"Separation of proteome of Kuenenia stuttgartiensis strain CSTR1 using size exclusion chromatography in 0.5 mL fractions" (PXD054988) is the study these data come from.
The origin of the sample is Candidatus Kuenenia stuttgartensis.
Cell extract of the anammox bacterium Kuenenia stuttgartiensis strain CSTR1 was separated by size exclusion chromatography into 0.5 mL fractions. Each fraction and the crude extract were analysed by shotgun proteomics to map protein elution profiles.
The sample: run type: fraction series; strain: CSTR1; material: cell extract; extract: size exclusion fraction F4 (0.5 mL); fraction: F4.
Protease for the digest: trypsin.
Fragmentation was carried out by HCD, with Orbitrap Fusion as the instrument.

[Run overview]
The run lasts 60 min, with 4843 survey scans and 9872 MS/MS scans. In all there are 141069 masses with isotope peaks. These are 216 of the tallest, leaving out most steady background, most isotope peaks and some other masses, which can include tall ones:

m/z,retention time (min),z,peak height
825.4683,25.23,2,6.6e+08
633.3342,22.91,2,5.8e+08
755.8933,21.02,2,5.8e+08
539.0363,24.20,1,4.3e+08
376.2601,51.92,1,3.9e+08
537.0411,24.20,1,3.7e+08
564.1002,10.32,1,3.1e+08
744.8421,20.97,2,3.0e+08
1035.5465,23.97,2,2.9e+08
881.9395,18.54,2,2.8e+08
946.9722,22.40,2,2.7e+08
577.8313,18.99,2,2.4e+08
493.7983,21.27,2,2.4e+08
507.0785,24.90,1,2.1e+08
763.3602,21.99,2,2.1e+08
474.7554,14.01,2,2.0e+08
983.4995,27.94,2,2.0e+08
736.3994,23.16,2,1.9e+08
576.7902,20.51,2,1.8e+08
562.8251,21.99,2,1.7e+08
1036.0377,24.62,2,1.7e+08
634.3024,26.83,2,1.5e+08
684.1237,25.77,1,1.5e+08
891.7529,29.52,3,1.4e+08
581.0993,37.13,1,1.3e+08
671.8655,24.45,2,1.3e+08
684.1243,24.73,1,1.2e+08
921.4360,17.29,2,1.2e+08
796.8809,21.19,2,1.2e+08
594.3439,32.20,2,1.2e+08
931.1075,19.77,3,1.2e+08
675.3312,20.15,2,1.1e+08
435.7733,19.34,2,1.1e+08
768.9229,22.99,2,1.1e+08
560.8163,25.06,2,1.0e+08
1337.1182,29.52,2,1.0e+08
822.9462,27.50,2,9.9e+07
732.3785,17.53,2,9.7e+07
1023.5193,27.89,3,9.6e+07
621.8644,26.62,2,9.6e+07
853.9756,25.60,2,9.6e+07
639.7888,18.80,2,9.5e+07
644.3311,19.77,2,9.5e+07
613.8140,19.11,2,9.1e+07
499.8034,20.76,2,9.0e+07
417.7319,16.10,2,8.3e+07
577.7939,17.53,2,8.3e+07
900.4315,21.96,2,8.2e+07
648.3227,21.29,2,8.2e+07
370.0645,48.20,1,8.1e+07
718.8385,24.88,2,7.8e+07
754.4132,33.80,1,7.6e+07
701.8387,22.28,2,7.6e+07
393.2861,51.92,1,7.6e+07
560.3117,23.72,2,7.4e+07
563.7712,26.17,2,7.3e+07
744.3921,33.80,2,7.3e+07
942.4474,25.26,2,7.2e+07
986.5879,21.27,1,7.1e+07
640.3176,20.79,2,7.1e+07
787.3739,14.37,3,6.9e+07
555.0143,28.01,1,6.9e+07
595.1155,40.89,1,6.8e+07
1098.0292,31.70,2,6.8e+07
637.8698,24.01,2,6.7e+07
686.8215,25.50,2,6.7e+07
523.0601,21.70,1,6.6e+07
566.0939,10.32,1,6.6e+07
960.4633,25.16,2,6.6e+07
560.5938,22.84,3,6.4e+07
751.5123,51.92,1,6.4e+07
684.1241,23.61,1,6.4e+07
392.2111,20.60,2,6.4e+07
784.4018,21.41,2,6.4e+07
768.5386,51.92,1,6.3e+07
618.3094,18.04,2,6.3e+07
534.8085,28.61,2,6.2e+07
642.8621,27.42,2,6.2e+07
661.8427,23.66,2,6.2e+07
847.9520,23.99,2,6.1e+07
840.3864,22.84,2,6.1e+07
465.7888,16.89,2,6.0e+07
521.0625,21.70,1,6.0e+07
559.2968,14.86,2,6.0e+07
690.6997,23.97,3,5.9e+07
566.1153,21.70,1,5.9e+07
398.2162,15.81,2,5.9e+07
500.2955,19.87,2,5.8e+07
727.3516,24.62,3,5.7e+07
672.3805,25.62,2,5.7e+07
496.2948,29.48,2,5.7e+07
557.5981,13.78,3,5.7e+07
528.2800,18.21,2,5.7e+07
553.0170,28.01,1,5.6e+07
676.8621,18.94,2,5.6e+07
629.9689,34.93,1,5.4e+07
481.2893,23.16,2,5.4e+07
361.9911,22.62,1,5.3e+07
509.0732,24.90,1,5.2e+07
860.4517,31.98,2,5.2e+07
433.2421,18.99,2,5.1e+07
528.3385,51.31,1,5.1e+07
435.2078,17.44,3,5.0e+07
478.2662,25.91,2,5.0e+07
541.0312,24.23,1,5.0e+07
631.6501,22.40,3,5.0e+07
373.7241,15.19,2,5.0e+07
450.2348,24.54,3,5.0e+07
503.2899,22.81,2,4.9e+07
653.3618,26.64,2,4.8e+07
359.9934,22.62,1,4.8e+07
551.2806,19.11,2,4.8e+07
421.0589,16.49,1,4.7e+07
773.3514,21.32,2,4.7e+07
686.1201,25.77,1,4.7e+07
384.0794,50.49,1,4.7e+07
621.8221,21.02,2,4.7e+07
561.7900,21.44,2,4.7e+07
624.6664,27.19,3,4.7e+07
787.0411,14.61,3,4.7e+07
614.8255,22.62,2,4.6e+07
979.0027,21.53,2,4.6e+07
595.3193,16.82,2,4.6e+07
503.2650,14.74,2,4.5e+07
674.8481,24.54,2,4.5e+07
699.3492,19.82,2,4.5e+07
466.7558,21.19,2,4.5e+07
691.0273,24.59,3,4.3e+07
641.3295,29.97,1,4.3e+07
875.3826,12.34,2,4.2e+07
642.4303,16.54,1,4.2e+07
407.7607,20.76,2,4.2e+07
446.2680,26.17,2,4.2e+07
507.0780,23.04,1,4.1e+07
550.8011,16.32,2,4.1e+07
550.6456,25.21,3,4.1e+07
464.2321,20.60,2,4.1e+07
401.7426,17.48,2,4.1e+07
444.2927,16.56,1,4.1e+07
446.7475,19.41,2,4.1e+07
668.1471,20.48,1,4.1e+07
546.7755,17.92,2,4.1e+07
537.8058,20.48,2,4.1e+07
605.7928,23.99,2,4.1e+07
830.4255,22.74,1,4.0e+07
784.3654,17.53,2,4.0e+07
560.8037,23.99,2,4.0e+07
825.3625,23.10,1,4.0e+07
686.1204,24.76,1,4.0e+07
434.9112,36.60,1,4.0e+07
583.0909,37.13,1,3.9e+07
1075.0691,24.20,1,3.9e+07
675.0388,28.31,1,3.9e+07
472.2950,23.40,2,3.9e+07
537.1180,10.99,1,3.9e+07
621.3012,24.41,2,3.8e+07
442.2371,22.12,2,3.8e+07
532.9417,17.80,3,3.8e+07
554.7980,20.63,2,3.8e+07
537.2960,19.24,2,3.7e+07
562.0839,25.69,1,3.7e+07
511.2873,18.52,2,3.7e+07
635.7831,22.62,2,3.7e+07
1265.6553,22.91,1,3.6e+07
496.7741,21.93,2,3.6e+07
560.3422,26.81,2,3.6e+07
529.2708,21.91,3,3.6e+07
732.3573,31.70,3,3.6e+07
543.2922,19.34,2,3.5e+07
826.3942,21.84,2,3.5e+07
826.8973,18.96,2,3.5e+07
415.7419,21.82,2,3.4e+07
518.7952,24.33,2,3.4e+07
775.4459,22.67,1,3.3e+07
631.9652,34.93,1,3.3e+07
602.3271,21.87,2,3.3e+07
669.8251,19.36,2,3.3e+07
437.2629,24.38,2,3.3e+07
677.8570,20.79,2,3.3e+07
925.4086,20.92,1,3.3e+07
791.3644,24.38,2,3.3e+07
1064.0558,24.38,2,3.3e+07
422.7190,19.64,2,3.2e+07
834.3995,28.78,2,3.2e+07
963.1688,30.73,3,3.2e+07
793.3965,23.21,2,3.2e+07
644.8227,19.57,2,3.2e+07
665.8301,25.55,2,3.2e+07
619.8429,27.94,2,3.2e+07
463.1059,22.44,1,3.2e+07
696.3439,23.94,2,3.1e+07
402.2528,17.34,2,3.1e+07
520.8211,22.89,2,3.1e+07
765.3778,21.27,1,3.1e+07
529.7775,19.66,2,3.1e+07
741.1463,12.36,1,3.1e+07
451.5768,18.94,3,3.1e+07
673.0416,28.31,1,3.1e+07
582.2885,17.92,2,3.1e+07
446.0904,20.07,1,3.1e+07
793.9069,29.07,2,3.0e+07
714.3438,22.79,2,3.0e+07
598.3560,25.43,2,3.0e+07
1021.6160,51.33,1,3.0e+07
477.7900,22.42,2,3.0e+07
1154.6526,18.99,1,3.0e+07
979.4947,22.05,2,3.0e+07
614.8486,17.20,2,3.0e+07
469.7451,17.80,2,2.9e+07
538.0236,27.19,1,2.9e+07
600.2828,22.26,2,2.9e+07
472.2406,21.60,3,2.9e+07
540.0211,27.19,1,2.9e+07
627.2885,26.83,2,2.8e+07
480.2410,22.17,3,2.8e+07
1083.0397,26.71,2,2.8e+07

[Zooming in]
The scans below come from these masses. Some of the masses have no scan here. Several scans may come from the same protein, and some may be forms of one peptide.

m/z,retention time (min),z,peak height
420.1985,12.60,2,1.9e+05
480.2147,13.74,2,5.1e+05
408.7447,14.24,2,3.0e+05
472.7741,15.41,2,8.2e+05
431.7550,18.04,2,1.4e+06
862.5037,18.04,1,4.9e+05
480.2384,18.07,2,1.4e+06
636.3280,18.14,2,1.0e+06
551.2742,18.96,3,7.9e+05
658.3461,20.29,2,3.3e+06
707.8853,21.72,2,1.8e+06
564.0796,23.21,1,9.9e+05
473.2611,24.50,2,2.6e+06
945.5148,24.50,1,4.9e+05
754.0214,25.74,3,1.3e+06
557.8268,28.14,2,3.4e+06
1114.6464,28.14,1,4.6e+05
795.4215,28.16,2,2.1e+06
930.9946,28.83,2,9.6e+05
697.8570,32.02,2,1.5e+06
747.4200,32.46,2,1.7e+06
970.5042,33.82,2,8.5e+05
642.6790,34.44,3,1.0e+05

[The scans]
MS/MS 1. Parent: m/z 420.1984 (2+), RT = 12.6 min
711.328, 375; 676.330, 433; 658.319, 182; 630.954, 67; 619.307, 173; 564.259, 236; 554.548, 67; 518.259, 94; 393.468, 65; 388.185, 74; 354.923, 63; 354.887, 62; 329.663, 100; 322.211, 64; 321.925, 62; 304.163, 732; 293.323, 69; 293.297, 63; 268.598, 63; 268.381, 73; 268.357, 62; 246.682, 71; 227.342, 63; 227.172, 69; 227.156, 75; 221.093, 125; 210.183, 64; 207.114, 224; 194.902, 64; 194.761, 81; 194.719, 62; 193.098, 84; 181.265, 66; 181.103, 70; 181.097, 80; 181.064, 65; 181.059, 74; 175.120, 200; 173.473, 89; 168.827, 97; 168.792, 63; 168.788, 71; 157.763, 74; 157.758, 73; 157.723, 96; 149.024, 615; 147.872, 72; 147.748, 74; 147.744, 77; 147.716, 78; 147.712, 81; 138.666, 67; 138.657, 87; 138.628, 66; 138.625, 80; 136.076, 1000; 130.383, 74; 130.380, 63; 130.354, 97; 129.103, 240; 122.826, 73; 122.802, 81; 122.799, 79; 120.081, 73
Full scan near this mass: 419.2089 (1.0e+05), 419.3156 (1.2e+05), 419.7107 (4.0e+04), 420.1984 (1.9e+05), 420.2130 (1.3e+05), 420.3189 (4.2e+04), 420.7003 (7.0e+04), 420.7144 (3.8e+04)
First choice: YGTVDER 0.99
Fragment annotation:
136.076: imm. Y
175.120: y1
193.098: a2
221.093: b2
304.163: y2
329.663: y6-H2O++
518.259: y4
619.307: y5
658.319: y6-H2O
676.330: y6

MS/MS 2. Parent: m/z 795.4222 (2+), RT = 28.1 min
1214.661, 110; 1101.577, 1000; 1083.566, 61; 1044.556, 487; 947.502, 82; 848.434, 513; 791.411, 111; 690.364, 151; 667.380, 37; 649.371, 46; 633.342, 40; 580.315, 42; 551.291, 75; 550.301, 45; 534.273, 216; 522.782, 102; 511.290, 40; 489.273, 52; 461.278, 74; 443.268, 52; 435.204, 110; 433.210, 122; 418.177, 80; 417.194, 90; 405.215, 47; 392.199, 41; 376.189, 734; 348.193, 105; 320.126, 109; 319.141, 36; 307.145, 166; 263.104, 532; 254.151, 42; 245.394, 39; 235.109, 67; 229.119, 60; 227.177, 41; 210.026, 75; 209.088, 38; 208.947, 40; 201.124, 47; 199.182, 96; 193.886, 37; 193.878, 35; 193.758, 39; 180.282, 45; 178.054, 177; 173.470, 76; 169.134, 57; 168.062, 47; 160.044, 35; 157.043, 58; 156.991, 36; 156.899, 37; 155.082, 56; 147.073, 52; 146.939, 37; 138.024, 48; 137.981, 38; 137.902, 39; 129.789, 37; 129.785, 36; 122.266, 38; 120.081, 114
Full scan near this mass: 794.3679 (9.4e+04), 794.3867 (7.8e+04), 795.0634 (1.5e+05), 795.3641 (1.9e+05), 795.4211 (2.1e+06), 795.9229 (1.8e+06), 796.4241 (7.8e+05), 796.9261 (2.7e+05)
First choice: FDLIGPVGTGVVQC(+57.02)K 0.99
Fragment annotation:
120.081: imm. F
155.082: int. GP
199.182: int. LI-CO
201.124: int. DL-CO
227.177: int. LI
229.119: int. DL
235.109: a2
254.151: int. GPV
263.104: b2
307.145: y2
348.193: a3
376.189: b3
417.194: y3-H2O
418.177: y3-NH3
435.204: y3
461.278: a4
489.273: b4
511.290: int. PVGTGV
522.782: y10++
534.273: y4
551.291: y11++
633.342: y5
690.364: y6
791.411: y7
848.434: y8
947.502: y9
1044.556: y10
1083.566: y11-H2O
1101.577: y11
1214.661: y12

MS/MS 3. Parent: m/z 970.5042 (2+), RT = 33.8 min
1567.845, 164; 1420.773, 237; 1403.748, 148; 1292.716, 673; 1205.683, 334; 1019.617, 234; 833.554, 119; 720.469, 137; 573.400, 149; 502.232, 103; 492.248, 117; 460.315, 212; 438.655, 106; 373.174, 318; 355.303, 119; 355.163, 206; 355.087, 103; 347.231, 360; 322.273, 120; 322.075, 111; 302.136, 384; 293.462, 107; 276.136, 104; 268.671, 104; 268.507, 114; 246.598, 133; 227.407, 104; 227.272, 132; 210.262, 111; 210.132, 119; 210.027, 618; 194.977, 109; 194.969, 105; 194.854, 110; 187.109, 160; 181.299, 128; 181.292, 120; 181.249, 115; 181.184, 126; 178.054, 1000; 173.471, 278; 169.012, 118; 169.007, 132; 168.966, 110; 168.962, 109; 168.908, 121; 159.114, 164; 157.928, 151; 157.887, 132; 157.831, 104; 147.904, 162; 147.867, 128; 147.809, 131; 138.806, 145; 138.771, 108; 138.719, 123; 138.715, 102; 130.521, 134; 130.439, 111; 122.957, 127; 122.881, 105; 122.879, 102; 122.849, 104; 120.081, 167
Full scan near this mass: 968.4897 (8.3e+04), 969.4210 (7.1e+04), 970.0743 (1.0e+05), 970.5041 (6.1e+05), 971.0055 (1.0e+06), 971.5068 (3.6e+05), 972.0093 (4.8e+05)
First choice: SVDAFQSGEGELFLISLK 0.99
Fragment annotation:
120.081: imm. F
159.114: a2
187.109: b2
302.136: b3
347.231: y3
355.163: b4-H2O
373.174: b4
460.315: y4
502.232: b5-H2O
573.400: y5
720.469: y6
833.554: y7
1019.617: y9
1205.683: y11
1292.716: y12
1403.748: y13-NH3
1420.773: y13
1567.845: y14

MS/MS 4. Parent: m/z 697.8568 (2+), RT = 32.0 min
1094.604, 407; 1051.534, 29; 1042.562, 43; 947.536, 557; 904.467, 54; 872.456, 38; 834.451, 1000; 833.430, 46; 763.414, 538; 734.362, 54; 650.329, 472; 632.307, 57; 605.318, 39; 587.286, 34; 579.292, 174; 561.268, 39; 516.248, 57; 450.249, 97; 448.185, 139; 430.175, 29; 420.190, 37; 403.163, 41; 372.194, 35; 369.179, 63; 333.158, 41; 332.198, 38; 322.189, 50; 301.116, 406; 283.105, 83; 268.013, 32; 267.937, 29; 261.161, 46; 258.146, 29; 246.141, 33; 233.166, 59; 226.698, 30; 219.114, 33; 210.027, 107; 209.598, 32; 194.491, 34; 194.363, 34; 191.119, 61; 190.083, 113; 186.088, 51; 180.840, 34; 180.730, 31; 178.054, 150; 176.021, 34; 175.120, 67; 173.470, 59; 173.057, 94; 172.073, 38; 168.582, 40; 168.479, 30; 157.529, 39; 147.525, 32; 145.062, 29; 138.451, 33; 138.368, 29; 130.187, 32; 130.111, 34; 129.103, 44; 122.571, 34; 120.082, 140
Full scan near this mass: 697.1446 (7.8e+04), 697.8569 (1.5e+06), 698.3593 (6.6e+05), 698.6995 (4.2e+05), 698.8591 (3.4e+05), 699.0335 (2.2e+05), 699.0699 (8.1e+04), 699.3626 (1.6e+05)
First choice: DGQFLALAEQFR 0.99
Fragment annotation:
120.082: imm. F
145.062: a2
173.057: b2
175.120: y1
186.088: int. GQ
233.166: int. FL-CO
261.161: int. FL
283.105: b3-H2O
301.116: b3
322.189: y2
332.198: int. FLA
333.158: int. GQF
420.190: a4
430.175: b4-H2O
448.185: b4
450.249: y3
561.268: b5
579.292: y4
632.307: b6
650.329: y5
763.414: y6
834.451: y7
947.536: y8
1094.604: y9
Likely co-fragmented peptide: AFELKPGEVAFAVETLDEK (3+), giving b2 219.114, y5 605.318, y6 734.362, y7 833.430, b8 872.456, y8 904.467, b10 1042.562, y9 1051.534

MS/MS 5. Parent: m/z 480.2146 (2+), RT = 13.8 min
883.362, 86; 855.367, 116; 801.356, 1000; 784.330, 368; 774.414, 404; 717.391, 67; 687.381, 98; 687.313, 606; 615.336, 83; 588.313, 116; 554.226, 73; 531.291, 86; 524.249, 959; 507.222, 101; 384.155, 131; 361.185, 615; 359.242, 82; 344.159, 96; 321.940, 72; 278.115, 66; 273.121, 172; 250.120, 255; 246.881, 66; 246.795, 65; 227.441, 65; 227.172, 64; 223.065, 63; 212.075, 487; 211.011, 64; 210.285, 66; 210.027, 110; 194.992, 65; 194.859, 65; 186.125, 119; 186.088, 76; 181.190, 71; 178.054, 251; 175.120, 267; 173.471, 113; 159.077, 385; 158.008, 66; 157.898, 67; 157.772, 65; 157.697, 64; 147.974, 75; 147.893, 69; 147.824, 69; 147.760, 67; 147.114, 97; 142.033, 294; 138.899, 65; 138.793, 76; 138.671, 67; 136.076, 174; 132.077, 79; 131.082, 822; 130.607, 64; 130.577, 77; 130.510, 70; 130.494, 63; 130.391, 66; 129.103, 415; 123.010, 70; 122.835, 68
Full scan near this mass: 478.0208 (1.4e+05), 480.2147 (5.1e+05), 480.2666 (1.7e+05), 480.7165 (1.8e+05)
First choice: SANYYGER 0.99
Fragment annotation:
131.082: a2
136.076: imm. Y
159.077: b2
175.120: y1
186.088: int. AN
250.120: int. NY-CO
273.121: b3
278.115: int. NY
344.159: y5++
361.185: y3
384.155: int. YYG
507.222: y4-NH3
524.249: y4
687.313: y5
784.330: y6-NH3
801.356: y6
855.367: y7-NH3

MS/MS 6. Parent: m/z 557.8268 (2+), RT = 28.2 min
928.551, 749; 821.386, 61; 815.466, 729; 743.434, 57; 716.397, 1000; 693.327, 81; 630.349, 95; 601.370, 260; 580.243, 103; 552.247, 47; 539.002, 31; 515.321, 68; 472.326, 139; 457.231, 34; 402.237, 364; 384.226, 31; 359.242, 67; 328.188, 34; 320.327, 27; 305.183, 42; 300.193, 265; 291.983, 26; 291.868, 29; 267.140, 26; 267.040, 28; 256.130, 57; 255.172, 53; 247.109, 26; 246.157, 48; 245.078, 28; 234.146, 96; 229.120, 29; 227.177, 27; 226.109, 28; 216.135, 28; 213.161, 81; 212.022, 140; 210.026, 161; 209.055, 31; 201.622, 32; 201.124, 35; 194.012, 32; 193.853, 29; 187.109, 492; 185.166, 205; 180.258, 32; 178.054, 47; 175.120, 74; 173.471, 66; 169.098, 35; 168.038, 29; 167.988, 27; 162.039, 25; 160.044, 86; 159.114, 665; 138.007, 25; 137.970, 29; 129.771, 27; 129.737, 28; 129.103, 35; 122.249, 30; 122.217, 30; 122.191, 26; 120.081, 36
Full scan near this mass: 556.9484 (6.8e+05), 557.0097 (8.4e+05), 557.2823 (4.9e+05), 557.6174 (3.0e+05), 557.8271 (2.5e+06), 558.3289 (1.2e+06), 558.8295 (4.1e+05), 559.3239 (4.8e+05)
First choice: SVLVDEILAR 0.99
Fragment annotation:
159.114: a2
169.098: b2-H2O
175.120: y1
185.166: int. VL-CO
187.109: b2
213.161: int. VL
227.177: int. IL
245.078: int. DE
246.157: y2
300.193: b3
328.188: int. LVD
359.242: y3
457.231: int. LVDE
472.326: y4
601.370: y5
716.397: y6
815.466: y7
928.551: y8

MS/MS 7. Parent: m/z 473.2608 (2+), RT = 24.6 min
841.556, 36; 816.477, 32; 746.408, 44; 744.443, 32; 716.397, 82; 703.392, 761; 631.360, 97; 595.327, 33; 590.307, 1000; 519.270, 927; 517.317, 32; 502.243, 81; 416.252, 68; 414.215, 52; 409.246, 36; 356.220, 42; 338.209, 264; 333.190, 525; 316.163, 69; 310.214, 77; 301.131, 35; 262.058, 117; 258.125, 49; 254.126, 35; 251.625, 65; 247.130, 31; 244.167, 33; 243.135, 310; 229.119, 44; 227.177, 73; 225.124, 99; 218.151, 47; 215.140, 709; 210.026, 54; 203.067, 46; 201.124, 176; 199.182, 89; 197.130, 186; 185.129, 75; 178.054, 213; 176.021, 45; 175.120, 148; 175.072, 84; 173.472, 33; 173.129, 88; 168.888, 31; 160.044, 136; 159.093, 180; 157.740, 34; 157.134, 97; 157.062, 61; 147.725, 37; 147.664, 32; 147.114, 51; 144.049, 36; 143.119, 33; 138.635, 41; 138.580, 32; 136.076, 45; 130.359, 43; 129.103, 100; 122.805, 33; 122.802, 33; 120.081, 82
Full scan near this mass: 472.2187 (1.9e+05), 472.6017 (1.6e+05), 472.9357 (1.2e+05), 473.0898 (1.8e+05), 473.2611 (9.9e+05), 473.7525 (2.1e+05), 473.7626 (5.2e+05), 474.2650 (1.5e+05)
First choice: ELLAWGTR 0.99
Fragment annotation:
157.134: int. LA-CO
159.093: imm. W
175.120: y1
185.129: int. LA
199.182: int. LL-CO
215.140: a2
225.124: b2-H2O
227.177: int. LL
243.135: b2
251.625: y4-NH3++
258.125: int. AW
316.163: y3-NH3
333.190: y3
338.209: b3-H2O
356.220: b3
409.246: b4-H2O
502.243: y4-NH3
519.270: y4
590.307: y5
595.327: b5-H2O
703.392: y6
816.477: y7

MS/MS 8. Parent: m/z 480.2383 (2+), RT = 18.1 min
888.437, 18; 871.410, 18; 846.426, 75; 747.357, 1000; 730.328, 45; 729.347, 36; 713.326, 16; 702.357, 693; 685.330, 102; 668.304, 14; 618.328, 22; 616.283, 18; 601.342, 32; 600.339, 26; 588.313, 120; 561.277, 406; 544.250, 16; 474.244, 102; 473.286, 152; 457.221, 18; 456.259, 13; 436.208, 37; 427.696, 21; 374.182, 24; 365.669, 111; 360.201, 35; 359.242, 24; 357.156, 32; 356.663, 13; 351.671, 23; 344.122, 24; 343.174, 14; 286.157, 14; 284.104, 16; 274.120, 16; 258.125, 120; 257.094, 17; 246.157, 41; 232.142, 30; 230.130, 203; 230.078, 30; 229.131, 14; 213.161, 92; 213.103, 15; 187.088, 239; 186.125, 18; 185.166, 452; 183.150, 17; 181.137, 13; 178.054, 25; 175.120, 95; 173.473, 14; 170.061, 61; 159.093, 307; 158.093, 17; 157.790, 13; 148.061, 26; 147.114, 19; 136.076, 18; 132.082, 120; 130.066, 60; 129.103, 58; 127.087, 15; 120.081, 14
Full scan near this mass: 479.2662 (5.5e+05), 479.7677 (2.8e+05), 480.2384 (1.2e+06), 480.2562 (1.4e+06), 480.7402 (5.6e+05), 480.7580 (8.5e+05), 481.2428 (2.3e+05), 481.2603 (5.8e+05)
First choice: AWNDNIAR 0.99
Fragment annotation:
158.093: y1-NH3
159.093: imm. W
175.120: y1
229.131: y2-NH3
230.130: a2
246.157: y2
258.125: b2
344.122: int. NDN
359.242: y3
436.208: y7-NH3++
456.259: y4-NH3
473.286: y4
588.313: y5
685.330: y6-NH3
702.357: y6
871.410: y7-NH3
888.437: y7

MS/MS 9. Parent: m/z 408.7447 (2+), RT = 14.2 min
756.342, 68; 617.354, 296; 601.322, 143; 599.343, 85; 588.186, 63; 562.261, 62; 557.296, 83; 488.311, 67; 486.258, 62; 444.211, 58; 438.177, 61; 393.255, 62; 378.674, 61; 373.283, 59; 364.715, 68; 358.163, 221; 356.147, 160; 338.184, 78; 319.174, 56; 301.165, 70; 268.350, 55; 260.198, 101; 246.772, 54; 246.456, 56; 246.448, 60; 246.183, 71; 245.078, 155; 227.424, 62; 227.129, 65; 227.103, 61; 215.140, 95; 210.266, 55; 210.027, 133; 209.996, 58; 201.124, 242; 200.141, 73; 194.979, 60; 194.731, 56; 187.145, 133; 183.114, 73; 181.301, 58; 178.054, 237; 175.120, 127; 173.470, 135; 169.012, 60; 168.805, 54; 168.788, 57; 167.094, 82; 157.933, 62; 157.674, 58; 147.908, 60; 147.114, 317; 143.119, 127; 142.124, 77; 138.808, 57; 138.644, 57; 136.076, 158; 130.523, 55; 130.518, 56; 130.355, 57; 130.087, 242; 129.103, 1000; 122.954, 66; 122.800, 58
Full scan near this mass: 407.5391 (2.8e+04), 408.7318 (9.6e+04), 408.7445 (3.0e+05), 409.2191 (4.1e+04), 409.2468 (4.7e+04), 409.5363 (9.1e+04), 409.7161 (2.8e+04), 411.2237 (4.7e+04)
First choice: AKEDLIK 0.99
Fragment annotation:
129.103: y1-H2O
130.087: y1-NH3
147.114: y1
183.114: b2-NH3
200.141: b2
260.198: y2
358.163: int. EDL
364.715: y6-NH3++
373.283: y3
444.211: b4
486.258: int. KEDL
488.311: y4
557.296: b5
599.343: y5-H2O
617.354: y5

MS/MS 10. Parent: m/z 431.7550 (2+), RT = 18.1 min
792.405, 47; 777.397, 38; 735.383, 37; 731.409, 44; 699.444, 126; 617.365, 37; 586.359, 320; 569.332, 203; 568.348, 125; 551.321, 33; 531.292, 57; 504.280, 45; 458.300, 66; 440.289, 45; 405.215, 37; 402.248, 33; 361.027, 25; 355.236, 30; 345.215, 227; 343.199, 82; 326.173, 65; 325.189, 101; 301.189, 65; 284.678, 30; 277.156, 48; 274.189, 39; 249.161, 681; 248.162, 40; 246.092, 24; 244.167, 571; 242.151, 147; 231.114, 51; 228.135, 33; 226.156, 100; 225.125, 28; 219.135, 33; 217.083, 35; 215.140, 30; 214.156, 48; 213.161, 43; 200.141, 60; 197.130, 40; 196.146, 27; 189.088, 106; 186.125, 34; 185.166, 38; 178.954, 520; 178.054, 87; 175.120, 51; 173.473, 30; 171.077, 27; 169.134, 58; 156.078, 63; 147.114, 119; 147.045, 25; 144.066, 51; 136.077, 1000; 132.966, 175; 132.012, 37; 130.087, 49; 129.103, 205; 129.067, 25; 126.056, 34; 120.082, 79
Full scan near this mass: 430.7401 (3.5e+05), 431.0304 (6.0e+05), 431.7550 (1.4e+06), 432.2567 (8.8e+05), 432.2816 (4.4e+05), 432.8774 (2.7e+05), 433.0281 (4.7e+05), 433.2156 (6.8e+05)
First choice: YIQITPK 0.99
Fragment annotation:
129.103: y1-H2O
130.087: y1-NH3
136.077: imm. Y
147.114: y1
197.130: int. IT-H2O
214.156: int. IQ-CO
215.140: int. IT
226.156: y2-H2O
242.151: int. IQ
244.167: y2
249.161: a2
277.156: b2
284.678: y5-H2O++
325.189: int. QIT-H2O
343.199: int. QIT
345.215: y3
355.236: int. IQI
405.215: b3
440.289: y4-H2O
458.300: y4
568.348: y5-H2O
569.332: y5-NH3
586.359: y5
699.444: y6

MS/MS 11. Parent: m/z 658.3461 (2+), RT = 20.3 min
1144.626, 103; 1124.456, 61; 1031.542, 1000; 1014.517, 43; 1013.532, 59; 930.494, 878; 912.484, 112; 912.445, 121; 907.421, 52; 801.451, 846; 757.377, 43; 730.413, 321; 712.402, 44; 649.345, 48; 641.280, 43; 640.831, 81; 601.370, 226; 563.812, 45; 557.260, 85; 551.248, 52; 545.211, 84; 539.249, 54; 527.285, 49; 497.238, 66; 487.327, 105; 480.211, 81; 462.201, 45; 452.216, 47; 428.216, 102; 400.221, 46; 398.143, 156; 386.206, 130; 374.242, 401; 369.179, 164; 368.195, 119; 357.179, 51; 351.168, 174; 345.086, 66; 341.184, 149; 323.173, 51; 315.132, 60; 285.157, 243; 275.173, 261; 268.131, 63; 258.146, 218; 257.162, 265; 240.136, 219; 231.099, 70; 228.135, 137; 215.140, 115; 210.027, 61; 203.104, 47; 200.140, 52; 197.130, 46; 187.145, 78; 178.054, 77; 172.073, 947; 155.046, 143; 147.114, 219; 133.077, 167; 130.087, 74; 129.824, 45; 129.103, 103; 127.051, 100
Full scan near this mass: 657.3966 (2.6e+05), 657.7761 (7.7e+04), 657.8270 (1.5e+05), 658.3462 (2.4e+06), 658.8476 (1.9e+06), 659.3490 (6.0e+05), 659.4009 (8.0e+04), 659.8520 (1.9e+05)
First choice: GNLTEAENIVQK 0.99
Fragment annotation:
129.103: y1-H2O
130.087: y1-NH3
147.114: y1
155.046: b2-NH3
172.073: b2
187.145: int. LT-CO
197.130: int. LT-H2O
200.140: int. NL-CO
203.104: int. TE-CO
215.140: int. LT
228.135: int. NL
231.099: int. TE
257.162: a3
258.146: y2-NH3
268.131: b3-NH3
275.173: y2
285.157: b3
315.132: int. AEN
357.179: int. ENI
368.195: b4-H2O
369.179: b4-NH3
374.242: y3
386.206: b4
428.216: int. AENI
487.327: y4
497.238: b5-H2O
563.812: y10-H2O++
601.370: y5
649.345: precursor-H2O++
712.402: y6-H2O
730.413: y6
801.451: y7
912.484: y8-H2O
930.494: y8
1013.532: y9-H2O
1014.517: y9-NH3
1031.542: y9
1144.626: y10

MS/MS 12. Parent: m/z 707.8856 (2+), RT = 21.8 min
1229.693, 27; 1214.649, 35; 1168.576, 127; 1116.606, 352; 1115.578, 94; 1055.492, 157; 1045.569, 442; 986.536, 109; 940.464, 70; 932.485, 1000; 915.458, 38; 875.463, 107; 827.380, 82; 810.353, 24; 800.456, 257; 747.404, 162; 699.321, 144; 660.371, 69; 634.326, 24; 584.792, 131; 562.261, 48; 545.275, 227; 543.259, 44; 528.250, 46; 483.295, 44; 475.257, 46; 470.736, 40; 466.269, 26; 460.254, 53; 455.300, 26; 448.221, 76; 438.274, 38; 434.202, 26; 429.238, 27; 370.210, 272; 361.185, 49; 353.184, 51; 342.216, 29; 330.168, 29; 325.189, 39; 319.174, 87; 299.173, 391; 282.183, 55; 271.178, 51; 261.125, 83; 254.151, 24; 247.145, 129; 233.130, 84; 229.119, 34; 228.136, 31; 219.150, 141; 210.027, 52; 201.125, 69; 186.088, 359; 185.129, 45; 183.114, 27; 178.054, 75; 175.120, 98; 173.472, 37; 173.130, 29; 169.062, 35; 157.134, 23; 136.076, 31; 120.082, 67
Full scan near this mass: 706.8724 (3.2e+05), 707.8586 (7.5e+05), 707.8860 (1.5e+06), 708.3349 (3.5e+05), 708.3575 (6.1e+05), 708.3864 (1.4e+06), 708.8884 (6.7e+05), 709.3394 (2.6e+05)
First choice: VTVEWPEGEKLK 0.40
Fragment annotation:
173.130: a2
183.114: b2-H2O
201.125: b2
282.183: b3-H2O
429.238: b4
800.456: y7
986.536: y8
1115.578: y9
1214.649: y10

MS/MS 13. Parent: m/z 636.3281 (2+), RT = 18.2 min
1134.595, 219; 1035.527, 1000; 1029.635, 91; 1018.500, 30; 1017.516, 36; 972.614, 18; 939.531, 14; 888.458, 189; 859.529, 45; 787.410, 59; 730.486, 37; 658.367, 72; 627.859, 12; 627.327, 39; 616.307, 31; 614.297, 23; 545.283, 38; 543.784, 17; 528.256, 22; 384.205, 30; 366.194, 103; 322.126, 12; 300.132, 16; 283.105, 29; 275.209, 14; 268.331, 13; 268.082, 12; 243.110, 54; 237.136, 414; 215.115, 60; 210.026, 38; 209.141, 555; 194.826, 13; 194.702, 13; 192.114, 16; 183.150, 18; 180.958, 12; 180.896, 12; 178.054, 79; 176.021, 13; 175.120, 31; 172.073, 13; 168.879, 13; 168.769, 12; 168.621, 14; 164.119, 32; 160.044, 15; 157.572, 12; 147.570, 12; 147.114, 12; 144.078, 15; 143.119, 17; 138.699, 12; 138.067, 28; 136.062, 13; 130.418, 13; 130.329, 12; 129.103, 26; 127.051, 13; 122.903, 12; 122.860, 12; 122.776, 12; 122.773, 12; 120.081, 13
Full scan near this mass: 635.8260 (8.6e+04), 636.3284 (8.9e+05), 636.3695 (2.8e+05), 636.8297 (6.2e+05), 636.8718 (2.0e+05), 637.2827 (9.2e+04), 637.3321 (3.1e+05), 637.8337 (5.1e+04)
First choice: HVFTEINQQR 0.99
Fragment annotation:
120.081: imm. F
175.120: y1
209.141: a2
215.115: int. NQ-CO
237.136: b2
243.110: int. NQ
366.194: b3-H2O
384.205: b3
528.256: y4-NH3
545.283: y4
614.297: b5
627.327: precursor-H2O++
658.367: y5
787.410: y6
888.458: y7
1017.516: y8-H2O
1018.500: y8-NH3
1035.527: y8
1134.595: y9

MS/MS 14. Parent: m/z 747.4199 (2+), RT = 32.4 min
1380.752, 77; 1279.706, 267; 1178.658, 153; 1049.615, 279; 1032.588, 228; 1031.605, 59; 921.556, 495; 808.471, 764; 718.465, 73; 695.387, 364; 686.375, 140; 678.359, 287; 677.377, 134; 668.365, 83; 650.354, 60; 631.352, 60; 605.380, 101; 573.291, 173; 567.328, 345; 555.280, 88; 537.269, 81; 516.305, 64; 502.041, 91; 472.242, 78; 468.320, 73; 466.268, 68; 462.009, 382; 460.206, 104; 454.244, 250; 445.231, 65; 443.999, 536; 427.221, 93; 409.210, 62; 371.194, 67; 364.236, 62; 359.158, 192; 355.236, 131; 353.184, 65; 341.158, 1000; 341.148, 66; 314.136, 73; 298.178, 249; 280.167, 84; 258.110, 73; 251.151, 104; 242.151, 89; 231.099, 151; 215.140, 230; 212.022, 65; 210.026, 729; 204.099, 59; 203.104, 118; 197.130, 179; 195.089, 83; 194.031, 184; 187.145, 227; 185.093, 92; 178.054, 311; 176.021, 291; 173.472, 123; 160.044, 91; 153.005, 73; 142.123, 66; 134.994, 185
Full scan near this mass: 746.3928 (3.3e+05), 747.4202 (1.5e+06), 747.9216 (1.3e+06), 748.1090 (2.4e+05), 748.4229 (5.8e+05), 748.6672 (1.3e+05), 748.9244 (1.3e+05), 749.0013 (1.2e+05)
First choice: ITTEQLLQLIHGQ 0.99
Fragment annotation:
185.093: int. TT-H2O
187.145: a2
195.089: int. HG
197.130: b2-H2O
203.104: int. TT
204.099: y2
215.140: b2
231.099: int. TE
242.151: int. QL
251.151: int. IH
258.110: int. EQ
298.178: b3-H2O
341.148: int. TEQ-H2O
341.158: y3
353.184: int. EQL-H2O
355.236: int. QLL
359.158: int. TEQ
364.236: int. LIH
371.194: int. EQL
427.221: b4-H2O
445.231: b4
454.244: y4
460.206: int. TTEQ
468.320: int. LLQL
472.242: int. TEQL
555.280: b5-H2O
567.328: y5
573.291: b5
631.352: y11-H2O++
668.365: b6-H2O
678.359: y6-NH3
686.375: b6
695.387: y6
808.471: y7
921.556: y8
1032.588: y9-NH3
1049.615: y9
1178.658: y10
1279.706: y11
1380.752: y12

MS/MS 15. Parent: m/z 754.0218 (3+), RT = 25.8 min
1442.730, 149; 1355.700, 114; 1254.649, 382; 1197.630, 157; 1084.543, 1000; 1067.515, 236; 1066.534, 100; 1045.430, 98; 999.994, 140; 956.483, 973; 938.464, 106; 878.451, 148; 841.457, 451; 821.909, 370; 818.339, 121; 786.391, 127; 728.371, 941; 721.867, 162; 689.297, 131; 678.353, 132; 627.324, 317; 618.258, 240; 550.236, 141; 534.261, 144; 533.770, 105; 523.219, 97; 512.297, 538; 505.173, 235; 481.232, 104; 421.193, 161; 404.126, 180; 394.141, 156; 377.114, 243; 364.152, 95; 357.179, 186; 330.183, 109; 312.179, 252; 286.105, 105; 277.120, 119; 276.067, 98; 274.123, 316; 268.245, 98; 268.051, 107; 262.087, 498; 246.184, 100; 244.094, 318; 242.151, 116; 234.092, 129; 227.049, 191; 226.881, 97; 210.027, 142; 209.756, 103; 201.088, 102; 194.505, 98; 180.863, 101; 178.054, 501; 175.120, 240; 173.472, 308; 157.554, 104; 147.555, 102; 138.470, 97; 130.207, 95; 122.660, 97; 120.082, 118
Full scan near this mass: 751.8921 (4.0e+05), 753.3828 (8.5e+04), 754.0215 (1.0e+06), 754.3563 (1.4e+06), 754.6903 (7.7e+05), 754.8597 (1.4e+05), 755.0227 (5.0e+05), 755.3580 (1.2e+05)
First choice: TC(+57.02)DQLAESTGIQDITDSIHR 0.99
Fragment annotation:
175.120: y1
201.088: int. AE
234.092: a2
242.151: int. QL
244.094: int. DQ
262.087: b2
276.067: int. C(+57.02)D
312.179: y2
357.179: int. DQL
377.114: b3
404.126: int. C(+57.02)DQ
505.173: b4
512.297: y4
533.770: y9-H2O++
534.261: y9-NH3++
618.258: b5
627.324: y5
678.353: y12++
689.297: b6
721.867: y13++
728.371: y6
786.391: y14++
818.339: b7
821.909: y15++
841.457: y7
878.451: y16++
956.483: y8
999.994: y18++
1045.430: b10-H2O
1066.534: y9-H2O
1067.515: y9-NH3
1084.543: y9
1197.630: y10
1254.649: y11
1355.700: y12
1442.730: y13

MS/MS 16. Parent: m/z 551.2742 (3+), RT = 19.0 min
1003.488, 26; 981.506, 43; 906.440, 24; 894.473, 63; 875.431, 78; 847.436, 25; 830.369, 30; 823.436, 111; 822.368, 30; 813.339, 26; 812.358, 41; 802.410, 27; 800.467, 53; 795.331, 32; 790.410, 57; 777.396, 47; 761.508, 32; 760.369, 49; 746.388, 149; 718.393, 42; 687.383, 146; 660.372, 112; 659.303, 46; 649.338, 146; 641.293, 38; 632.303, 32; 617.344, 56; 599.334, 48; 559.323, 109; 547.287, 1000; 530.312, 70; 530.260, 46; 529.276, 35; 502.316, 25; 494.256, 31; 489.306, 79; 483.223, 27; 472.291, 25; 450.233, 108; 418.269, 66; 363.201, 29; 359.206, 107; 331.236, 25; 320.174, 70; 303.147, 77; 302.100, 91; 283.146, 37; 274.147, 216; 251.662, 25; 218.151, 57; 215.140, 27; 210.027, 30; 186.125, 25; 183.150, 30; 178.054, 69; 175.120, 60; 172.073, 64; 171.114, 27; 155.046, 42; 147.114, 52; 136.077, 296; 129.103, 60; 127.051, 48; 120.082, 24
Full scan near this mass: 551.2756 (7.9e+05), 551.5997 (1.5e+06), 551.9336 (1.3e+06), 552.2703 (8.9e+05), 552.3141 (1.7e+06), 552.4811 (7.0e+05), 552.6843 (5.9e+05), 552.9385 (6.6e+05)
First choice: YRPLSEEQC(+57.02)ASLAK 0.99
Fragment annotation:
129.103: y1-H2O
136.077: imm. Y
147.114: y1
218.151: y2
303.147: b2-NH3
320.174: b2
331.236: y3
418.269: y4
489.306: y5
502.316: a4
530.312: b4
599.334: b5-H2O
617.344: b5
649.338: y6
718.393: a6
746.388: b6
760.369: y7-NH3
777.396: y7
847.436: a7
875.431: b7
906.440: y8
1003.488: b8

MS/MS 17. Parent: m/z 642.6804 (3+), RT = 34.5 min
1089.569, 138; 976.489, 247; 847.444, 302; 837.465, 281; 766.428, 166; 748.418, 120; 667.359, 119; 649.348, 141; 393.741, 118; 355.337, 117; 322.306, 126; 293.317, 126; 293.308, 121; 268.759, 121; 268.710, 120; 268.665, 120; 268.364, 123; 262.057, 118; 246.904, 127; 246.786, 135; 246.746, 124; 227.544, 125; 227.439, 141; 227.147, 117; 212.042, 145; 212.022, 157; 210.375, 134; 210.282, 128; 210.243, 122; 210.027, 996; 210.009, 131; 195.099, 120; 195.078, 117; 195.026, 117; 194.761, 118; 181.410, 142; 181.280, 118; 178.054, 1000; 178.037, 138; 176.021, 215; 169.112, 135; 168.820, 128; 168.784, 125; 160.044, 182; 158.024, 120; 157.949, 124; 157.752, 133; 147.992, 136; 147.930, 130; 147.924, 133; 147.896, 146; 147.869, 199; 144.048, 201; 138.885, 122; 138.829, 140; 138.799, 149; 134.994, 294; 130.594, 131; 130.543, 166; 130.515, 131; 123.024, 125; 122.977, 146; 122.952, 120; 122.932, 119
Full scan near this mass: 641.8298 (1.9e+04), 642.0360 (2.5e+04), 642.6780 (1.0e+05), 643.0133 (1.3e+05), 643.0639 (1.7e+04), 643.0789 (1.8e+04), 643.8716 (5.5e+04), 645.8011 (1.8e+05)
First choice: FHPLATVALEDTLEEIK 0.90
Fragment annotation:
649.348: b6-H2O
667.359: b6
748.418: b7-H2O
766.428: b7
837.465: b8
847.444: y7
976.489: y8
1089.569: y9

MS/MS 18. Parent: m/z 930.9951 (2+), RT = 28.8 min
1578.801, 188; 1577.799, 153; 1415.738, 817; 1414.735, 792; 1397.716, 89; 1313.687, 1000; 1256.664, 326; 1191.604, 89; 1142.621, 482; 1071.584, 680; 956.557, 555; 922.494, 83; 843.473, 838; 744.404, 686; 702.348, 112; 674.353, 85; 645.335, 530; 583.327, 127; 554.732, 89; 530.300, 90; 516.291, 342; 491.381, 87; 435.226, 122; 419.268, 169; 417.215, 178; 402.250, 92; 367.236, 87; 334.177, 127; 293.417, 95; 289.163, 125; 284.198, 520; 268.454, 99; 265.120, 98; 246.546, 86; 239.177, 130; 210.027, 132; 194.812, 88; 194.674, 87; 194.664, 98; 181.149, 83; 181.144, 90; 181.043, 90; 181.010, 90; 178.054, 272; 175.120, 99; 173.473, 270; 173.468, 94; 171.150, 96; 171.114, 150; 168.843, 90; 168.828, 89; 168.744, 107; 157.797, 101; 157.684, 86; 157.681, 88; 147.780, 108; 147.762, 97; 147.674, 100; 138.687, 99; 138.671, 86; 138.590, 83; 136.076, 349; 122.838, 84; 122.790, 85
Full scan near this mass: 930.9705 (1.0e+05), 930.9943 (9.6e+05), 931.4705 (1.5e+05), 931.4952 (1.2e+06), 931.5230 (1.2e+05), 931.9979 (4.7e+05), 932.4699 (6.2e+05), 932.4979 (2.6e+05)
First choice: IGLYTGNADIVVENLNR 0.99
Fragment annotation:
136.076: imm. Y
171.114: b2
175.120: y1
265.120: int. YT
284.198: b3
289.163: y2
334.177: int. GLY
402.250: y3
435.226: int. GLYT
516.291: y4
530.300: b5-H2O
645.335: y5
702.348: b7-NH3
744.404: y6
843.473: y7
922.494: precursor-NH3++
956.557: y8
1071.584: y9
1142.621: y10
1256.664: y11
1313.687: y12
1397.716: y13-NH3
1414.735: y13
1415.738: y13 isotope
1577.799: y14
1578.801: y14 isotope

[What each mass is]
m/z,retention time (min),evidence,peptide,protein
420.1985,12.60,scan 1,YGTVDER,Uncharacterized protein (Q1PXL4)
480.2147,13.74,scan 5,SANYYGER,Uncharacterized protein (Q1PXL4)
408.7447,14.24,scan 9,AKEDLIK,Uncharacterized protein (Q1PXL4)
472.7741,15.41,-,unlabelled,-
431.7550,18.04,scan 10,YIQITPK,Uncharacterized protein (Q1PXL4)
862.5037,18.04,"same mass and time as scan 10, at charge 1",YIQITPK,Uncharacterized protein (Q1PXL4)
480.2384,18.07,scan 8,AWNDNIAR,Uncharacterized protein (Q1PXL4)
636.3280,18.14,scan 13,HVFTEINQQR,Uncharacterized protein (Q1PXL4)
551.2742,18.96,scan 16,YRPLSEEQC(+57.02)ASLAK,Uncharacterized protein (Q1PXL4)
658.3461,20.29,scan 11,GNLTEAENIVQK,Uncharacterized protein (Q1PXL4)
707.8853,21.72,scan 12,VTVEWPEGEKLK (only a guess),"Uncharacterized protein (Q1PXL4), if the peptide is right"
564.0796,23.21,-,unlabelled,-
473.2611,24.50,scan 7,ELLAWGTR,Uncharacterized protein (Q1PXL4)
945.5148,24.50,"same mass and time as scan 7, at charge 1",ELLAWGTR,Uncharacterized protein (Q1PXL4)
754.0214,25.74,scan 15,TC(+57.02)DQLAESTGIQDITDSIHR,Uncharacterized protein (Q1PXL4)
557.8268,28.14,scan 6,SVLVDEILAR,Uncharacterized protein (Q1PXL4)
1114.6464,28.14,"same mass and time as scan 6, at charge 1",SVLVDEILAR,Uncharacterized protein (Q1PXL4)
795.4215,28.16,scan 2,FDLIGPVGTGVVQC(+57.02)K,Uncharacterized protein (Q1PXL4)
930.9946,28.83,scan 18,IGLYTGNADIVVENLNR,Uncharacterized protein (Q1PXL4)
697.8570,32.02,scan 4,DGQFLALAEQFR,Uncharacterized protein (Q1PXL4)
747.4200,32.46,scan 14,ITTEQLLQLIHGQ,Uncharacterized protein (Q1PXL4)
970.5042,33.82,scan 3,SVDAFQSGEGELFLISLK,Uncharacterized protein (Q1PXL4)
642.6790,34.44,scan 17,FHPLATVALEDTLEEIK,Uncharacterized protein (Q1PXL4)

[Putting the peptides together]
- Scans 1, 2, 3, 4, 5, 6, 7, 8, 9, 10, 11, 13, 14, 15, 16, 17 and 18: 17 peptides of Uncharacterized protein (KsCSTR_41600, Q1PXL4, Kuenenia stuttgartiensis). These scans cover residues 72-96, 133-157, 201-221, 238-249, 321-328, 431-450, 489-495, 644-650, 716-725, 848-859, 878-894, 901-908, 1273-1290 and 1371-1383 of its 1383 residues. Scan 12 may belong here too.